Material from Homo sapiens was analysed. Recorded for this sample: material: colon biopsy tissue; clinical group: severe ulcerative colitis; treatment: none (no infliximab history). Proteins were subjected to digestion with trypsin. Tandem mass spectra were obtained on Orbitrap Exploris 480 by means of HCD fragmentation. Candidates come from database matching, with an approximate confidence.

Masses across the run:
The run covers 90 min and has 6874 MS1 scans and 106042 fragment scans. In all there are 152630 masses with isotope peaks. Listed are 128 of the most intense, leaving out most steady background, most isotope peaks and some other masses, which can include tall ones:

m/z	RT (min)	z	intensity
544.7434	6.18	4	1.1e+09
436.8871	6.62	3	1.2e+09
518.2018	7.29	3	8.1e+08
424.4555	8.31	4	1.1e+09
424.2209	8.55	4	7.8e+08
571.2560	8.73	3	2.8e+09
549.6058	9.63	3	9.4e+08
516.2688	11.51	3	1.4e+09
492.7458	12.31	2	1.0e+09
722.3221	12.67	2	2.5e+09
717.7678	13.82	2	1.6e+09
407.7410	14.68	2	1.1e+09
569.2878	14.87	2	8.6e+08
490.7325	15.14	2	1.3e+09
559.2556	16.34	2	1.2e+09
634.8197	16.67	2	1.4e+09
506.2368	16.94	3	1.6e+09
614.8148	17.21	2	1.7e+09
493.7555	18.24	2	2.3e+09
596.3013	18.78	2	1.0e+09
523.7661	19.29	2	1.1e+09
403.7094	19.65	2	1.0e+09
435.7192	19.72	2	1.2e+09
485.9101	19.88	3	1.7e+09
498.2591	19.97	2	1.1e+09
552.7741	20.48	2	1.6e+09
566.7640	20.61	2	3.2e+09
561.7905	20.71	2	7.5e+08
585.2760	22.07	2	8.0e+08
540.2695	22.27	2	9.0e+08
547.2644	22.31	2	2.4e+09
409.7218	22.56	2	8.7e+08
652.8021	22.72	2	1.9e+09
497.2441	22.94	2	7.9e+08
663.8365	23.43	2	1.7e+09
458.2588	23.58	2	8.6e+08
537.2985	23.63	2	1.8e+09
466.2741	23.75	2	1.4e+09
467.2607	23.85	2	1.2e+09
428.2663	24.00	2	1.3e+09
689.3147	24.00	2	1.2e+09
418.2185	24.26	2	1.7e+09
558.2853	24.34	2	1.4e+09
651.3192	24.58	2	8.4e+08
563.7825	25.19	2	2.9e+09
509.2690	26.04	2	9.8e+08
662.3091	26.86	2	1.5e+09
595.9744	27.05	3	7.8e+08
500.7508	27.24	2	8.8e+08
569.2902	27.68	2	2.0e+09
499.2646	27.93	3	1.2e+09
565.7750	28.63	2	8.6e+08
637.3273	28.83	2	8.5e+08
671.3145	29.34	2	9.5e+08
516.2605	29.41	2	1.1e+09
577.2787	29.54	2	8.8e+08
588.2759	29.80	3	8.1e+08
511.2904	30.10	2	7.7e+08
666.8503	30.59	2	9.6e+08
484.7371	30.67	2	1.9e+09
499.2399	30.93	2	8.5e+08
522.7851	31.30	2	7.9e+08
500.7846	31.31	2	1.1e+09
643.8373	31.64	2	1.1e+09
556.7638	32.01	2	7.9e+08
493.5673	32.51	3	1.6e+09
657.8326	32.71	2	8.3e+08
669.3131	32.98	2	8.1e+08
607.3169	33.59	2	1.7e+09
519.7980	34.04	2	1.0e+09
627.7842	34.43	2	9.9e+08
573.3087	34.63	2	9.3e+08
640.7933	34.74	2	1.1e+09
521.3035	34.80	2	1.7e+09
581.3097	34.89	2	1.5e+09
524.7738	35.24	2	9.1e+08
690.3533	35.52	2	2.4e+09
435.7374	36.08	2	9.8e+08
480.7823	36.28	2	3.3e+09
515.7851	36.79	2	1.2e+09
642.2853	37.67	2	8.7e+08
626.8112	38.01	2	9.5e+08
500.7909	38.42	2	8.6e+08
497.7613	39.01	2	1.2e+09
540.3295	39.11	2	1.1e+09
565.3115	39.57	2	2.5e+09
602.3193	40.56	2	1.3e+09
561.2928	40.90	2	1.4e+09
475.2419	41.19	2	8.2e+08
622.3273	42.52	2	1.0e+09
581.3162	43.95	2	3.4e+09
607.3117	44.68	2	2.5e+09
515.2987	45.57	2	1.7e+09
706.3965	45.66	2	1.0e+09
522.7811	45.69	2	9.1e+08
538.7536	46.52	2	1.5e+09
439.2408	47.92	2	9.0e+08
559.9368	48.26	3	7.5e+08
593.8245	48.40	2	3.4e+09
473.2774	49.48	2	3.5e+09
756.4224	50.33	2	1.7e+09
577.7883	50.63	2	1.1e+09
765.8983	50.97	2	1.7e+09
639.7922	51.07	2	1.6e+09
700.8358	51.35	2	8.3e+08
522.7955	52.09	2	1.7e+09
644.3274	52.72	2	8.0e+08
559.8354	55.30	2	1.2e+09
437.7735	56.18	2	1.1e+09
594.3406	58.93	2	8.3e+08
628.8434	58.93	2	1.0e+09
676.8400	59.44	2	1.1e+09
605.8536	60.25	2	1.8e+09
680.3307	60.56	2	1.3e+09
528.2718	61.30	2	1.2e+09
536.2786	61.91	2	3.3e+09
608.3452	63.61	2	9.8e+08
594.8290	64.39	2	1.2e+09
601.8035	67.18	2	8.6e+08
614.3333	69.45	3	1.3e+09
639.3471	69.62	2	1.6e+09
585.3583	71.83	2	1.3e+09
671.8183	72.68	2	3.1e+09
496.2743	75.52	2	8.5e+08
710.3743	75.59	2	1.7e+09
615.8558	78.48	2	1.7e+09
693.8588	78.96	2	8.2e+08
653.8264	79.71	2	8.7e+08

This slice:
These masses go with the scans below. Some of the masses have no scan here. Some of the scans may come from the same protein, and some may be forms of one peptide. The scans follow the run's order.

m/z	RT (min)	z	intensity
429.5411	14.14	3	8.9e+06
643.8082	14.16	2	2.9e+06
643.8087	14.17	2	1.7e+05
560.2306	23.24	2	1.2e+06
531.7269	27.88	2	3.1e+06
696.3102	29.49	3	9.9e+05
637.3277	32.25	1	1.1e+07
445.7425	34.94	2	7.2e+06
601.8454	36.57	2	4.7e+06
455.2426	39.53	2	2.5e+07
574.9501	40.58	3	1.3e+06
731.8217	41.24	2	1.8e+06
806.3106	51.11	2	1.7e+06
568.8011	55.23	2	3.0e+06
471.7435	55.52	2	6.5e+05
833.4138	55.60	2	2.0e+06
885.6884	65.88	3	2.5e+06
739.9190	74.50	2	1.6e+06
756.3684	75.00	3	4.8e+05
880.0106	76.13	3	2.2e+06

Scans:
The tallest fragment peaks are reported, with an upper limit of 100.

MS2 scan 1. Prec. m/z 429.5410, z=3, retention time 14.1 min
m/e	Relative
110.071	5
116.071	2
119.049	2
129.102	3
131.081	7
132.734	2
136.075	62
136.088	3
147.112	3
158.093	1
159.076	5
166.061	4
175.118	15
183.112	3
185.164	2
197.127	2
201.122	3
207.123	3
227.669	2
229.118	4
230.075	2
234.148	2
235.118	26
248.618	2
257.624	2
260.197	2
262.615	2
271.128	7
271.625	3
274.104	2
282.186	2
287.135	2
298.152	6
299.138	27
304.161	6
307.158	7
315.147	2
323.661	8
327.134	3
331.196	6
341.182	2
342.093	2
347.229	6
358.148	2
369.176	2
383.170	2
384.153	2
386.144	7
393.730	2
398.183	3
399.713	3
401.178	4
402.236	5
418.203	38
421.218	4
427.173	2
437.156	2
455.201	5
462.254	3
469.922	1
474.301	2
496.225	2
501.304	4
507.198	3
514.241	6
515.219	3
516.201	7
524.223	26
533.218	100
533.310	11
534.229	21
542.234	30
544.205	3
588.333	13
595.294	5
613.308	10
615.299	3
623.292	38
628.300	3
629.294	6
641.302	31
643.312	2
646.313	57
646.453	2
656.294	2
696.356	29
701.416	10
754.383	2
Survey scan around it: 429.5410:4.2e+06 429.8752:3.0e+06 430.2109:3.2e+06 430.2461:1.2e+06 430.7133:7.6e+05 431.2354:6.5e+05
Peptide call: PHYGSVLDNER (0.99)
Assignments: immonium Y 136.075, y5+ 646.313, y3+ 418.203, b6-H2O+ 623.292, b6+ 641.302, b5+ 542.234, b2+ 235.118, b5-H2O+ 524.223, y1+ 175.118, a6+ 613.308, y5++ 323.661, y4-NH3+ 516.201, y2+ 304.161, a5+ 514.241, immonium H 110.071, b4+ 455.201, internal-LD 229.118, y3-NH3+ 401.178, y5-H2O+ 628.300, b3+ 398.183, y4-H2O+ 515.219, a2+ 207.123, internal-LD-CO 201.122, b5-H2O++ 262.615, y2-NH3+ 287.135, internal-HYG 358.148, b7+ 754.383, y5-NH3++ 315.147, internal-DN 230.075, y1-NH3+ 158.093

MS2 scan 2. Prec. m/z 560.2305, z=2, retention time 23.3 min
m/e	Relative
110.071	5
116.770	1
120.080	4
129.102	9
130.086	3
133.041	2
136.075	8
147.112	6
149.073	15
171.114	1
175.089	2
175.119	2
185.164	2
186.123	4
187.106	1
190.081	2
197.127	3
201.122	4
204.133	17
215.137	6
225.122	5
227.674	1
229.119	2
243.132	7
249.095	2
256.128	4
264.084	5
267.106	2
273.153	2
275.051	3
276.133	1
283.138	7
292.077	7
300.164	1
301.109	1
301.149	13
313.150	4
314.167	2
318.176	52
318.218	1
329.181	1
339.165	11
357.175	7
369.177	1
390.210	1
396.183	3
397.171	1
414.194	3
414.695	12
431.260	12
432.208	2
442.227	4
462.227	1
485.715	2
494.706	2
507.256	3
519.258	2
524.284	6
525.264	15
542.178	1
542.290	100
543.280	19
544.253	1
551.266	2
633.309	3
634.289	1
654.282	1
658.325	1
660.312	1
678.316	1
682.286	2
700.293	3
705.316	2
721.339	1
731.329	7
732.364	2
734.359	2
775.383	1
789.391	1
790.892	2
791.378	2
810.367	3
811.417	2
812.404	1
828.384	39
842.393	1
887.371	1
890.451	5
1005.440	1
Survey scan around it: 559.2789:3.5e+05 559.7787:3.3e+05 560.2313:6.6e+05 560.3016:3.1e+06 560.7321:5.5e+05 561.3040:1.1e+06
Peptide call: MC[+57.0215]PPDEGWK (0.85); alternatively MC[+57.0215]PPDEWGK (0.15)
Assignments, assuming the first: y7+ 828.384, y7++ 414.695, y1-H2O+ 129.102, y6+ 731.329, b2+ 292.077, y1+ 147.112, a2+ 264.084, y7-H2O+ 810.367, y1-NH3+ 130.086, y4+ 519.258, immonium C(cam) 133.041, y8++ 494.706, y5+ 634.289, y3+ 390.210

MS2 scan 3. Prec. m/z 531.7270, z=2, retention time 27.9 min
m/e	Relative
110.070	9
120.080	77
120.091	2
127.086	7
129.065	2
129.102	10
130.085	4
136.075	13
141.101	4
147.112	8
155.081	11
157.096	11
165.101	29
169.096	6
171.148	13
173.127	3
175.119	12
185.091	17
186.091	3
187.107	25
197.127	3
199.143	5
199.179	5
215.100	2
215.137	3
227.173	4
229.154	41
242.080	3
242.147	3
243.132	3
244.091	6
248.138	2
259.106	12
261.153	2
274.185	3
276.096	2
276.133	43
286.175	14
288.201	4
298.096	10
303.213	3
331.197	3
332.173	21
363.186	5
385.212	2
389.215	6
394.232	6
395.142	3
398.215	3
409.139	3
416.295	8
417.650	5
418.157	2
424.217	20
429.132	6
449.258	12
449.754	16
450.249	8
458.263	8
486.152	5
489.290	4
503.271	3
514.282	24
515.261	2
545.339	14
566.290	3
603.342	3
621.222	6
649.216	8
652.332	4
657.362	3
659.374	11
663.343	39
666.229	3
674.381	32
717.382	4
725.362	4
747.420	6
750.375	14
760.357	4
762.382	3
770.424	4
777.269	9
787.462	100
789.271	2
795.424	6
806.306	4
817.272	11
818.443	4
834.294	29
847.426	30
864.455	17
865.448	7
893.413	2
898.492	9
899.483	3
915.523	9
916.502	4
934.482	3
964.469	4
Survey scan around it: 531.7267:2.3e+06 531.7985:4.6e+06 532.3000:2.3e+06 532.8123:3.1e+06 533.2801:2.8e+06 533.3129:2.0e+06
Peptide call: C[+57.0215]HMGYQGPL (0.98)
Assignments: y2+ 229.154, b7+ 834.294, y3+ 286.175, immonium Y 136.075, b7-NH3+ 817.272, b2+ 298.096, b6+ 777.269, immonium H 110.070, b5+ 649.216, b3+ 429.132, a5+ 621.222, b4+ 486.152, b7++ 417.650, b7-NH3++ 409.139

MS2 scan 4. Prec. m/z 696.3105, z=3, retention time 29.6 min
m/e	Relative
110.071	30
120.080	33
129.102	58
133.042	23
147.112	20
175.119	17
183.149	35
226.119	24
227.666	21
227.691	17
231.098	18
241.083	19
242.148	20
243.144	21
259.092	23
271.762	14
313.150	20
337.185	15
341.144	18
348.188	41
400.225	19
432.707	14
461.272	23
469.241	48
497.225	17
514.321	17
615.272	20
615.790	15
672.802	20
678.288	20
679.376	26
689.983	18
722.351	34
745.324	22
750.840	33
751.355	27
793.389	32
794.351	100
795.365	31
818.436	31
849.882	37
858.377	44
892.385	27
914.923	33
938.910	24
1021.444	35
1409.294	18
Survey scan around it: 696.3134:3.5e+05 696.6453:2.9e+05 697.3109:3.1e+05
Peptide call: GSTAHFSGFESC[+57.0215]SNGVISNK via the M+1 peak (0.80)
Assignments: y1-H2O+ 129.102, y3+ 348.188, b10+ 1021.444, immonium F 120.080, y8+ 818.436, immonium H 110.071, b9+ 892.385, y4+ 461.272, immonium C(cam) 133.042, b8+ 745.324, y2-H2O+ 243.144, y1+ 147.112, prec-H2O+++ 689.983

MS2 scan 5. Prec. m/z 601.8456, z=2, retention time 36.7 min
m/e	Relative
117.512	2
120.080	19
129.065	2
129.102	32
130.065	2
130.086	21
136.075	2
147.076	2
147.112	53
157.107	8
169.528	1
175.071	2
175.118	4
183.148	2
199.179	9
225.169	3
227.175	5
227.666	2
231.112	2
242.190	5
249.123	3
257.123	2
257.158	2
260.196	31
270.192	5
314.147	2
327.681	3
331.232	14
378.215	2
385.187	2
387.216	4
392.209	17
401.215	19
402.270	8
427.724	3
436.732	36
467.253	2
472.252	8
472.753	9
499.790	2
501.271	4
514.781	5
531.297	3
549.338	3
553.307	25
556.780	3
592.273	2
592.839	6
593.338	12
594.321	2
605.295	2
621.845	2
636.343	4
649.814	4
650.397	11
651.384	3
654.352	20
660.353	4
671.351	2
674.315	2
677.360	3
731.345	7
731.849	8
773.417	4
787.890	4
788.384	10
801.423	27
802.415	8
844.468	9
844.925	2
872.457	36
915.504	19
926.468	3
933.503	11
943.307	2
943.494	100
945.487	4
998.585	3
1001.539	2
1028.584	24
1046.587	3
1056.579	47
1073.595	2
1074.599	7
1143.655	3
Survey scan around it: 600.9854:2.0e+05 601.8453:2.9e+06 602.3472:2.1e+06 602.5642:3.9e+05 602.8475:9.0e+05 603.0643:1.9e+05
Peptide call: RIPADTFAALK (0.99)
Assignments: b9+ 943.494, y1+ 147.112, b10+ 1056.579, b8++ 436.732, b8+ 872.457, y1-H2O+ 129.102, y2+ 260.196, b7+ 801.423, b5+ 553.307, y10-H2O+ 1028.584, y1-NH3+ 130.086, b6+ 654.352, b7++ 401.215, a9+ 915.504, immonium F 120.080, b7-H2O++ 392.209, y3+ 331.232, prec-NH3++ 593.338, y9+ 933.503, a8+ 844.468, b9++ M+1 472.753, b9++ 472.252, y4+ 402.270, prec-H2O++ 592.839, b2+ 270.192, b6-H2O+ 636.343, y10+ 1046.587, internal-TF 249.123, y5+ 549.338, b8-H2O++ 427.724, b6++ 327.681, b9-NH3+ 926.468, internal-TF-H2O 231.112, y9++ 467.253

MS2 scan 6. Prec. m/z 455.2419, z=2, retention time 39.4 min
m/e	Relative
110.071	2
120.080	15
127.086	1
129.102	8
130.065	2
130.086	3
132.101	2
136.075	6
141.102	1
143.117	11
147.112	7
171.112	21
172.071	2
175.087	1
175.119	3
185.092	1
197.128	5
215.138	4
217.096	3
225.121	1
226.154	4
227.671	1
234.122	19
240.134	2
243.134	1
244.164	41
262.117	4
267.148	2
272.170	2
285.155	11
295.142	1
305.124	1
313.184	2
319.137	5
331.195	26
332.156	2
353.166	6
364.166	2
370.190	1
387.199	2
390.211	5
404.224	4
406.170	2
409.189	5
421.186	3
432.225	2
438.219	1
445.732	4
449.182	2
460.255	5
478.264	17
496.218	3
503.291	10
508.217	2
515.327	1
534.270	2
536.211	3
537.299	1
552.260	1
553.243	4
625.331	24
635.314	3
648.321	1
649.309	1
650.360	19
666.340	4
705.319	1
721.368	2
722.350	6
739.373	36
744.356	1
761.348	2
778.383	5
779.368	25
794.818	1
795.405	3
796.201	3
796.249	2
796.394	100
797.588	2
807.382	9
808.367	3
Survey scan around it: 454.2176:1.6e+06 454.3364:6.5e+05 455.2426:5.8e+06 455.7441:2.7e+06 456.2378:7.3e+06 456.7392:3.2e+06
Peptide call: LGNFFSPK (0.99)
Assignments: y7+ 796.394, y2+ 244.164, y6+ 739.373, y3+ 331.195, y7-NH3+ 779.368, y5+ 625.331, b2+ 171.112, internal-NF-CO 234.122, y4+ 478.264, immonium F 120.080, a2+ 143.117, b3+ 285.155, y1-H2O+ 129.102, y1+ 147.112, y6-NH3+ 722.350, y7-H2O+ 778.383, internal-GNF 319.137, y4-H2O+ 460.255, y2-H2O+ 226.154, a4+ 404.224, internal-NF 262.117, y1-NH3+ 130.086, internal-NFFS 496.218, y6-H2O+ 721.368, internal-GN 172.071, y3-H2O+ 313.184, b4+ 432.225, internal-FSP 332.156, internal-FF-CO 267.148, internal-SP 185.092, internal-FF 295.142, y6++ 370.190

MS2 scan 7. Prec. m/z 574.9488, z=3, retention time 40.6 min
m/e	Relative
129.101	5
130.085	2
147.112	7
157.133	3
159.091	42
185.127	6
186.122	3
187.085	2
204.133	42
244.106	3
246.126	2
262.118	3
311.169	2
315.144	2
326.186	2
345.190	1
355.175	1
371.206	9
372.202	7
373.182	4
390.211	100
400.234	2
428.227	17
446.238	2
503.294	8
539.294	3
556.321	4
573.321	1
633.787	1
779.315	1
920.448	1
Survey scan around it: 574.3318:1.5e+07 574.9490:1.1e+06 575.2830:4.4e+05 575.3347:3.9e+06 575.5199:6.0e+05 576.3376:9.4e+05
Peptide call: LTELSMQDEELMKR (0.60)
Assignments: y10++ 633.787, y7+ 920.448

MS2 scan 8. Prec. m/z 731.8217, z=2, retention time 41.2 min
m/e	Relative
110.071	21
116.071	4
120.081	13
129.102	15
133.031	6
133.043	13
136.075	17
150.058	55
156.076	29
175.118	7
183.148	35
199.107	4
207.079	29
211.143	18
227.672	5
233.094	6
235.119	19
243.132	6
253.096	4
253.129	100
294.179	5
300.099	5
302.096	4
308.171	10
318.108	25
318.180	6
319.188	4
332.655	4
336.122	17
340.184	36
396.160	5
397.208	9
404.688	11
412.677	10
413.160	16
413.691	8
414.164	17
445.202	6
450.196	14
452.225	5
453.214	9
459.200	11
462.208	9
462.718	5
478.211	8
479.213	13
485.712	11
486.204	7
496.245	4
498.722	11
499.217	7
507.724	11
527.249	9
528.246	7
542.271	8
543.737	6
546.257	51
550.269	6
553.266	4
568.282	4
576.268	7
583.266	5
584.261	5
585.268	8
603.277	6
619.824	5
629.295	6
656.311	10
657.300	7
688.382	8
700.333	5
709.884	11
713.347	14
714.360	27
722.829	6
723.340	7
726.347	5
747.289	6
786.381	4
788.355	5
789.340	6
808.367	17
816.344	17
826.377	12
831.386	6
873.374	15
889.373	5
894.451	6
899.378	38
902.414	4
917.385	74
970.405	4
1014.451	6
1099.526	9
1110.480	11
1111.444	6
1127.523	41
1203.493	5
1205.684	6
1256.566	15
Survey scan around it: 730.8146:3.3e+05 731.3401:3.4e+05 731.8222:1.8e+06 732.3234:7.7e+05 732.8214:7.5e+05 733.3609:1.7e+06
Peptide call: VAHSFNC[+57.0215]TPIEGM (0.99)
Assignments: b8+ 917.385, y1+ 150.058, y5+ 546.257, b10+ 1127.523, b8-H2O+ 899.378, internal-PIE 340.184, internal-PI-CO 183.148, y2+ 207.079, y3-H2O+ 318.108, immonium H 110.071, internal-PI 211.143, y3+ 336.122, b7+ 816.344, b11+ 1256.566, b8-H2O++ 450.196, immonium F 120.081, immonium C(cam) 133.043, b8++ 459.200, b9-H2O++ 498.722, b9++ 507.724, b3+ 308.171, b6+ 656.311, internal-PIEG 397.208, a10+ 1099.526, b5+ 542.271, b9-NH3++ 499.217, internal-HSFN 486.204, b12++ 657.300, y5-H2O+ 528.246, y6-H2O+ 629.295, internal-IE 243.132, prec-H2O++ 722.829, b9+ 1014.451, internal-TP 199.107

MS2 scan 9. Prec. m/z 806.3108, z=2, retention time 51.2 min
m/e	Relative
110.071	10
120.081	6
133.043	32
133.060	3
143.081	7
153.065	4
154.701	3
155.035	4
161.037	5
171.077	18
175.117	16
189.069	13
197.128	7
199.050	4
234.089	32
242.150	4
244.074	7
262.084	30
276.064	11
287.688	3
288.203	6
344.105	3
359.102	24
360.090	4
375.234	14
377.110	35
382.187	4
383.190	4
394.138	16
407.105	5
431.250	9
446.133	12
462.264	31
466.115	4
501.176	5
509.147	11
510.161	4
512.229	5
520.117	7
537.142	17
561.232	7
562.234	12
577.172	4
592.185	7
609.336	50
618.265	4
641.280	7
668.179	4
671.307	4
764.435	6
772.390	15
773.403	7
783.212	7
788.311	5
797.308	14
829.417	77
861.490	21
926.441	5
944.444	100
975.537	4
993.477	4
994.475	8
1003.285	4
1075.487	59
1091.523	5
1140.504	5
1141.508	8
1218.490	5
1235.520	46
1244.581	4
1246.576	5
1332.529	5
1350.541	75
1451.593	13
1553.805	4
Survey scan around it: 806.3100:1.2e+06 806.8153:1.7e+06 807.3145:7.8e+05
Peptide call: C[+57.0215]TDC[+57.0215]MDGYFSSLR (0.99)
Assignments: y8+ 944.444, y7+ 829.417, y11+ 1350.541, y9+ 1075.487, y5+ 609.336, y10+ 1235.520, b3+ 377.110, a1+ 133.043, a2+ 234.089, y4+ 462.264, b2+ 262.084, b3-H2O+ 359.102, b4+ 537.142, y1+ 175.117, y6+ 772.390, prec-H2O++ 797.308, y3+ 375.234, y12+ 1451.593, internal-DC[+57.0215] 276.064, a4+ 509.147, b2-H2O+ 244.074, b6+ 783.212, y2+ 288.203, immonium F 120.081, y8-H2O+ 926.441, y11-H2O+ 1332.529, internal-DC[+57.0215]M 407.105, y10-NH3+ 1218.490, y10++ 618.265, b8+ 1003.285, b5+ 668.179

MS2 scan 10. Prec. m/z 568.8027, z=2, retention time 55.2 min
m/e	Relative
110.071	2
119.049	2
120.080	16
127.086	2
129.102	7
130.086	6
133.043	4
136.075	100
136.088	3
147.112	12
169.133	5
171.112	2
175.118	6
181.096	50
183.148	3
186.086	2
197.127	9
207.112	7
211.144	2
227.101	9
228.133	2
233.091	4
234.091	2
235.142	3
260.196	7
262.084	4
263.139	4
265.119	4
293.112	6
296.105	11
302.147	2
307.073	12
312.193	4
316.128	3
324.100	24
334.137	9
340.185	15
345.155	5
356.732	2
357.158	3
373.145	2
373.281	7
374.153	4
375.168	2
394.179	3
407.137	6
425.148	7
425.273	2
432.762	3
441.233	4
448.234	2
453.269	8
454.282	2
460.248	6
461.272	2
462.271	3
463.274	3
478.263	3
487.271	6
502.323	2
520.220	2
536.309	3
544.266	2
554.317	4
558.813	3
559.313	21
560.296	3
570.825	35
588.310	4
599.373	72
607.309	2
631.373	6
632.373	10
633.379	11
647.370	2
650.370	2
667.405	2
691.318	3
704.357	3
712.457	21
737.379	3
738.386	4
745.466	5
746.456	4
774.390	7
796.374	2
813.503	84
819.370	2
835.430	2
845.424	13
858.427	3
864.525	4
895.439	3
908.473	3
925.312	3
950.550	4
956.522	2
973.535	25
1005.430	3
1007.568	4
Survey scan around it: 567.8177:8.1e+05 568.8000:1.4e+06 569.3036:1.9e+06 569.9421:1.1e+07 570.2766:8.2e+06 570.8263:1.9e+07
Peptide call: YC[+57.0215]TLPEILK (0.99)
Assignments: immonium Y 136.075, y7+ 813.503, y5+ 599.373, y8+ 973.535, b2+ 324.100, y6+ 712.457, internal-LPE 340.185, y1+ 147.112, a2+ 296.105, internal-PE 227.101, internal-LPEI 453.269, y1-H2O+ 129.102, y3+ 373.281, b3+ 425.148, y2+ 260.196, y8++ 487.271, b3-H2O+ 407.137, y1-NH3+ 130.086, internal-C[+57.0215]T 262.084, immonium C(cam) 133.043, internal-TLPE 441.233, internal-TLP 312.193, internal-LP-CO 183.148, y8-H2O++ 478.263, internal-C[+57.0215]TL-H2O 357.158, y6++ 356.732, b4-H2O+ 520.220, y4+ 502.323, internal-C[+57.0215]TL 375.168, internal-C[+57.0215]T-CO 234.091, internal-LP 211.144

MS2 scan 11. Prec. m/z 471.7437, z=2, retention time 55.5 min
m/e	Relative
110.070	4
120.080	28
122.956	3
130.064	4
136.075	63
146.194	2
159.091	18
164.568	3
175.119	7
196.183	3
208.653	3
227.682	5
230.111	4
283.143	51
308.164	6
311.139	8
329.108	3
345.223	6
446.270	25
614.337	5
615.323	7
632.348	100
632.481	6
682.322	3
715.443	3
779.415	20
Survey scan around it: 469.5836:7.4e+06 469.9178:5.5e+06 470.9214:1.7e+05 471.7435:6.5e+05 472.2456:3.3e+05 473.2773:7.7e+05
Peptide call: YFWTGLR (0.99)
Assignments: y5+ 632.348, immonium Y 136.075, a2+ 283.143, immonium F 120.080, y4+ 446.270, y6+ 779.415, immonium W 159.091, b2+ 311.139, y1+ 175.119, y5-NH3+ 615.323, y3+ 345.223, y5-NH3++ 308.164, y5-H2O+ 614.337

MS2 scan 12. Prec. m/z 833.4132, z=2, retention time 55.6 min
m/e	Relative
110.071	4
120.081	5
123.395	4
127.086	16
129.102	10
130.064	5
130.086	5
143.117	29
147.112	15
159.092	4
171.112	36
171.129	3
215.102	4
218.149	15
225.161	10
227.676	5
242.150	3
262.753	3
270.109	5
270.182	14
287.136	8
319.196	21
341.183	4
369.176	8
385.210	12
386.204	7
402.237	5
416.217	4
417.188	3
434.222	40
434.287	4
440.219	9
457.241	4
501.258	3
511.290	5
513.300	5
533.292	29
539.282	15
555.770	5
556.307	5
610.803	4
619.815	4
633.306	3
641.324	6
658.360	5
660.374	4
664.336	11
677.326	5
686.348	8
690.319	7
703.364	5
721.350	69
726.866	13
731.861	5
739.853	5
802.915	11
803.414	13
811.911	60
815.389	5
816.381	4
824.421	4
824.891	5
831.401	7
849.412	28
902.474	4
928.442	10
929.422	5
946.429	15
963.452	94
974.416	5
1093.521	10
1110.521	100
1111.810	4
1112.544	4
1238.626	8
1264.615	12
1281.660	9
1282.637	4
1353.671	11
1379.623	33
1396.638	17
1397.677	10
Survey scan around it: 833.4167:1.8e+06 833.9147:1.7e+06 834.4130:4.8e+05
Peptide call: GLVDK[+43.0058]FNQGMVDTAK (0.90)
Assignments: y10+ 1110.521, y9+ 963.452, y7+ 721.350, y4+ 434.222, b2+ 171.112, y12-NH3+ 1379.623, y5+ 533.292, a2+ 143.117, y8+ 849.412, y3+ 319.196, y12+ 1396.638, y2+ 218.149, y1+ 147.112, b5-NH3+ 539.282, y9-NH3+ 946.429, b3+ 270.182, b4+ 385.210, y6+ 664.336, y1-H2O+ 129.102, b8-NH3+ 928.442, internal-DK[+43.0058] 287.136, b6-NH3+ 686.348, internal-VDK[+43.0058] 386.204, y12-NH3++ 690.319, y8-H2O+ 831.401, y11++ 641.324, immonium F 120.081, b5+ 556.307, b6+ 703.364, y10++ 555.770, y1-NH3+ 130.086, prec-NH3++ 824.891, y13-NH3++ 739.853, y4-H2O+ 416.217, prec-H2O++ 824.421, internal-VD 215.102

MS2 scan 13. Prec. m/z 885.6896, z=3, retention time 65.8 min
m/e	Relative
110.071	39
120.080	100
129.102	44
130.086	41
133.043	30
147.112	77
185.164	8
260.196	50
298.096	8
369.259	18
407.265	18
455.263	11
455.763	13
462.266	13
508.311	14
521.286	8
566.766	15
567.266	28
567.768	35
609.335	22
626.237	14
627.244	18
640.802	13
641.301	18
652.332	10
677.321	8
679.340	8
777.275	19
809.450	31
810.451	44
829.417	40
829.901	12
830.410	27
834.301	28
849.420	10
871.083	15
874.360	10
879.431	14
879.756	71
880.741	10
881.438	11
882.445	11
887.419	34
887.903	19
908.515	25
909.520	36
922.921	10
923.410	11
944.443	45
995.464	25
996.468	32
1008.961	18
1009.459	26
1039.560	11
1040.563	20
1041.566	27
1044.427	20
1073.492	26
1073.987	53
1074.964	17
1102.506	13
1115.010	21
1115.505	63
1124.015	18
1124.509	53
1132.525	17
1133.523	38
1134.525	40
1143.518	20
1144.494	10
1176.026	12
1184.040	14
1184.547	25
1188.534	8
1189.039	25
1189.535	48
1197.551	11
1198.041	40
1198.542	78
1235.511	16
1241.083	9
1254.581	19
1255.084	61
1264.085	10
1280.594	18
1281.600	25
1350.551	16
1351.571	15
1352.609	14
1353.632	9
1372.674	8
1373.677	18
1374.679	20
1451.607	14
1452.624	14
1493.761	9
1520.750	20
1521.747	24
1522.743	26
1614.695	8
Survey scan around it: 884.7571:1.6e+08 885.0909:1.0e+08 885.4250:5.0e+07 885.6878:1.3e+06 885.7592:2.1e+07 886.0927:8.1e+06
Against scan 9, the neutral mass is about 1043.44 Da heavier. Recurring here: scan 9's y4+, y5+, y7+, y8+, y10+, y11+ and y12+.
Peptide call: C[+57.0215]HMGYQGPLC[+57.0215]TDC[+57.0215]MDGYFSSLR (0.99)
Assignments: immonium F 120.080, y8+ 944.443, y7+ 829.417, immonium H 110.071, a1+ 133.043, b7+ 834.301, y5+ 609.335, b9+ 1044.427, b6+ 777.275, y11+ 1350.551, y10+ 1235.511, y12+ 1451.607, y4+ 462.266, b2+ 298.096
Probably co-isolated: LVRPEVDVMC[+57.0215]TAFHDNEETFLK, 3+, precursor 884.09. Ions: y1+ 147.112, y2+ 260.196, b3+ 369.259, y3+ 407.265, y4+ 508.311, b7+ 809.450, b8+ 908.515, y8+ 995.464, b9+ 1039.560, y9+ 1132.525

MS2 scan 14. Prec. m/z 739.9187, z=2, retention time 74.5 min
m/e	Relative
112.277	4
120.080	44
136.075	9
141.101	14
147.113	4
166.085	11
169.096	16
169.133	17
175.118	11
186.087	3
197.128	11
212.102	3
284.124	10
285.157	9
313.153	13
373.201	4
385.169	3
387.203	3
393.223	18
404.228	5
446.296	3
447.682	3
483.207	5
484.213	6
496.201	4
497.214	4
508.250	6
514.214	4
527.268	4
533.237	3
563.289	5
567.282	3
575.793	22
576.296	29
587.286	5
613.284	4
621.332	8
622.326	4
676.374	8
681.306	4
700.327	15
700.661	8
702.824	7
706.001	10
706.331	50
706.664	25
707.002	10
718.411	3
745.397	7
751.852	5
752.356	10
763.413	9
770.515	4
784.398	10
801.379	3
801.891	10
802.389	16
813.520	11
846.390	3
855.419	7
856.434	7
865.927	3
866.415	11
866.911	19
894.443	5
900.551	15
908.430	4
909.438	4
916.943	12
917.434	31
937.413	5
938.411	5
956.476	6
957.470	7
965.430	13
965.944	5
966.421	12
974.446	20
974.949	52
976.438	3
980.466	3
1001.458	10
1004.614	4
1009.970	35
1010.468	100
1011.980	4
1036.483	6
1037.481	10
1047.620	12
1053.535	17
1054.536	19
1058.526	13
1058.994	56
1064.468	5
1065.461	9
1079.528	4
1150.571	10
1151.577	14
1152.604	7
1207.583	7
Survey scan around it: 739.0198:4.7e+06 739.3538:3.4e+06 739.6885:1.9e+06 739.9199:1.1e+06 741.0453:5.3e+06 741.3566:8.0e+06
Peptide call: LGNFFSPK[+43.0058]VVSLK (0.35)
Assignments: immonium F 120.080, y8+ 900.551, y9+ 1047.620, y7+ 813.520, b3+ 285.157, y1+ 147.113, y4+ 446.296

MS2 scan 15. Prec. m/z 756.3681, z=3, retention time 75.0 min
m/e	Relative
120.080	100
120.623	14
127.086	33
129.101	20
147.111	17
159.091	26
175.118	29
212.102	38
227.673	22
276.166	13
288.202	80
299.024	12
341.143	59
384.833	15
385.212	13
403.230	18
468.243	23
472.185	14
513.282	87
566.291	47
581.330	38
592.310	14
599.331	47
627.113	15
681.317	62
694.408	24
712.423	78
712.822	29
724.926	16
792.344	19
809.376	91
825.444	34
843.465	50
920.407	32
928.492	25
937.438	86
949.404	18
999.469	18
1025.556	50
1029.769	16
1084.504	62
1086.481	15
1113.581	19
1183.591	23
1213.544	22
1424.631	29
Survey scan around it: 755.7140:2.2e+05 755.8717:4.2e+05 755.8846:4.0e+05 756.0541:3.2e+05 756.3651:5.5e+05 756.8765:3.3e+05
Peptide call: TPVSTIIMPNEFQQDYDIR (0.99)
Assignments: immonium F 120.080, y6+ 809.376, y7+ 937.438, y2+ 288.202, b7+ 712.423, y8+ 1084.504, y5+ 681.317, internal-PNE 341.143, b8+ 843.465, y4+ 566.291, b6+ 599.331, internal-PN 212.102, b6-H2O+ 581.330, b8-H2O+ 825.444, y7-NH3+ 920.407, y1+ 175.118, y11++ 712.822, y11+ 1424.631, b7-H2O+ 694.408, b11+ 1183.591, b5-H2O+ 468.243, y9+ 1213.544, y6-NH3+ 792.344, y3+ 403.230, internal-MPNE 472.185, b4+ 385.212

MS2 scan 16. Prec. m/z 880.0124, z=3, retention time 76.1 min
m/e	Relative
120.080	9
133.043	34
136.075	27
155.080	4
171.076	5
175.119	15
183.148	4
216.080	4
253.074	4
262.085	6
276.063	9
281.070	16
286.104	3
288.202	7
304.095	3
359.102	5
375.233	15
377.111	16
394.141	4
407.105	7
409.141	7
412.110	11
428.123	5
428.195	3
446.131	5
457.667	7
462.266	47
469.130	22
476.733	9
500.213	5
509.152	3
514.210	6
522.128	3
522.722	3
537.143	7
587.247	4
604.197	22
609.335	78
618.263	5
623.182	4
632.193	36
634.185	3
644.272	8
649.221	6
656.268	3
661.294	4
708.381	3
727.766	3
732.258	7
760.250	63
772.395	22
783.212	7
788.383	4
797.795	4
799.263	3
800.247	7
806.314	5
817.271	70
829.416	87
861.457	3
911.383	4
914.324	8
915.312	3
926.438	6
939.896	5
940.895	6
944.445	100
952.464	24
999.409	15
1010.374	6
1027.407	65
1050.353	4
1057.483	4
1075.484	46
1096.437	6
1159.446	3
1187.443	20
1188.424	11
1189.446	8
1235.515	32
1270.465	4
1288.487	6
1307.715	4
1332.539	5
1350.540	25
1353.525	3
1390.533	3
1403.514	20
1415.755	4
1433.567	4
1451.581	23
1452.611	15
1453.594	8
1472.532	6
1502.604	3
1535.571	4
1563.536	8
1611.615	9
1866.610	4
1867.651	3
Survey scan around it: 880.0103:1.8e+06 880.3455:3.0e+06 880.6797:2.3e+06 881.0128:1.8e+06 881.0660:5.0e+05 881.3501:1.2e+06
Compared with scan 13, the neutral mass is about 17.03 Da lighter. Shared peaks include scan 13's y4+, y5+, y7+, y8+, y10+, y11+ and y12+. Moved by the same mass: that scan's b2+ to 281.070, b6+ to 760.250, b7+ to 817.271, b9+ to 1027.407.
Peptide call: C[+39.9949]HMGYQGPLC[+57.0215]TDC[+57.0215]MDGYFSSLR (0.75)
Assignments: y8+ 944.445, y7+ 829.416, y5+ 609.335, b7+ 817.271, b9+ 1027.407, b6+ 760.250, y4+ 462.266, y9+ 1075.484, b5+ 632.193, immonium C(cam) 133.043, y10+ 1235.515, immonium Y 136.075, y11+ 1350.540, y12+ 1451.581, y6+ 772.395, b4+ 469.130, a5+ 604.197, b12+ 1403.514, b10+ 1187.443, internal-C[+57.0215]TD 377.111, b2+ 281.070, a9+ 999.409, y3+ 375.233, y1+ 175.119, b3+ 412.110, immonium F 120.080, internal-DC[+57.0215] 276.063, y13+ 1611.615, b13+ 1563.536, b8+ 914.324, b7++ 409.141, a6+ 732.258, b7-NH3+ 800.247, internal-C[+57.0215]TDC[+57.0215] 537.143, b8++ 457.667, internal-DC[+57.0215]M 407.105, y2+ 288.202, b9++ 514.210, b11+ 1288.487, internal-C[+57.0215]T 262.085, b9-NH3+ 1010.374, y8-H2O+ 926.438, y13++ 806.314, y16++ 939.896, y10++ 618.263, y11-H2O+ 1332.539, internal-C[+57.0215]TD-H2O 359.102, y9-H2O+ 1057.483, y15++ 911.383, b16+ 1866.610, a2+ 253.074, b11-H2O+ 1270.465, y12-H2O+ 1433.567, internal-PLC[+57.0215]TD 587.247, internal-GP 155.080, y13-NH3++ 797.795, b7-H2O+ 799.263, internal-MDG 304.095, internal-GPLC[+57.0215] 428.195, internal-DC[+57.0215]MD 522.128, a10+ 1159.446

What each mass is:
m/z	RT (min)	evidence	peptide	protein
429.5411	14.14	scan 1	PHYGSVLDNER	IQGAP1
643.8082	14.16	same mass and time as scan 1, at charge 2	PHYGSVLDNER	IQGAP1
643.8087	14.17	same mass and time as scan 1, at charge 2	PHYGSVLDNER	IQGAP1
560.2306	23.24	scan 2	MC[+57.0215]PPDEGWK	LY75
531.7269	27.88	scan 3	C[+57.0215]HMGYQGPL	CRELD2
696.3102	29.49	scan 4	GSTAHFSGFESC[+57.0215]SNGVISNK via the M+1 peak (uncertain)	-
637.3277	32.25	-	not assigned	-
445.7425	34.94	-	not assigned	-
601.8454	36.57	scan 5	RIPADTFAALK	IQGAP1
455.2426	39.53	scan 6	LGNFFSPK	IQGAP1
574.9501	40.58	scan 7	LTELSMQDEELMKR (uncertain)	TIMM10, if the peptide is right
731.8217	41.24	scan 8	VAHSFNC[+57.0215]TPIEGM	PA2G4
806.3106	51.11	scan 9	C[+57.0215]TDC[+57.0215]MDGYFSSLR	CRELD2
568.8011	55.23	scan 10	YC[+57.0215]TLPEILK	PHYH
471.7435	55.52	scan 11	YFWTGLR	LY75
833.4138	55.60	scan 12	GLVDK[+43.0058]FNQGMVDTAK	CRELD2
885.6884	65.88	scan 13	C[+57.0215]HMGYQGPLC[+57.0215]TDC[+57.0215]MDGYFSSLR	CRELD2
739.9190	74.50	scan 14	LGNFFSPK[+43.0058]VVSLK (only a guess)	IQGAP1, if the peptide is right
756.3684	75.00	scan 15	TPVSTIIMPNEFQQDYDIR	LY75
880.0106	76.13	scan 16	C[+39.9949]HMGYQGPLC[+57.0215]TDC[+57.0215]MDGYFSSLR (uncertain)	CRELD2, if the peptide is right

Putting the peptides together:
- Scans 1, 5 and 6: 3 peptides of Ras GTPase-activating-like protein IQGAP1 (IQGAP1, P46940). These scans cover residues 15-25, 81-88 and 231-241 of its 1657 residues. Scan 14 may belong here too.
- Scans 2, 11 and 15: 3 peptides of Lymphocyte antigen 75 (LY75, O60449). These scans cover residues 500-508, 555-561 and 732-750 of its 1722 residues.
- Scans 3, 9, 12 and 13: 4 peptides of Protein disulfide isomerase CRELD2 (CRELD2, Q6UXH1). These scans cover residues 36-50 and 168-189 of its 353 residues. Scan 16 may belong here too.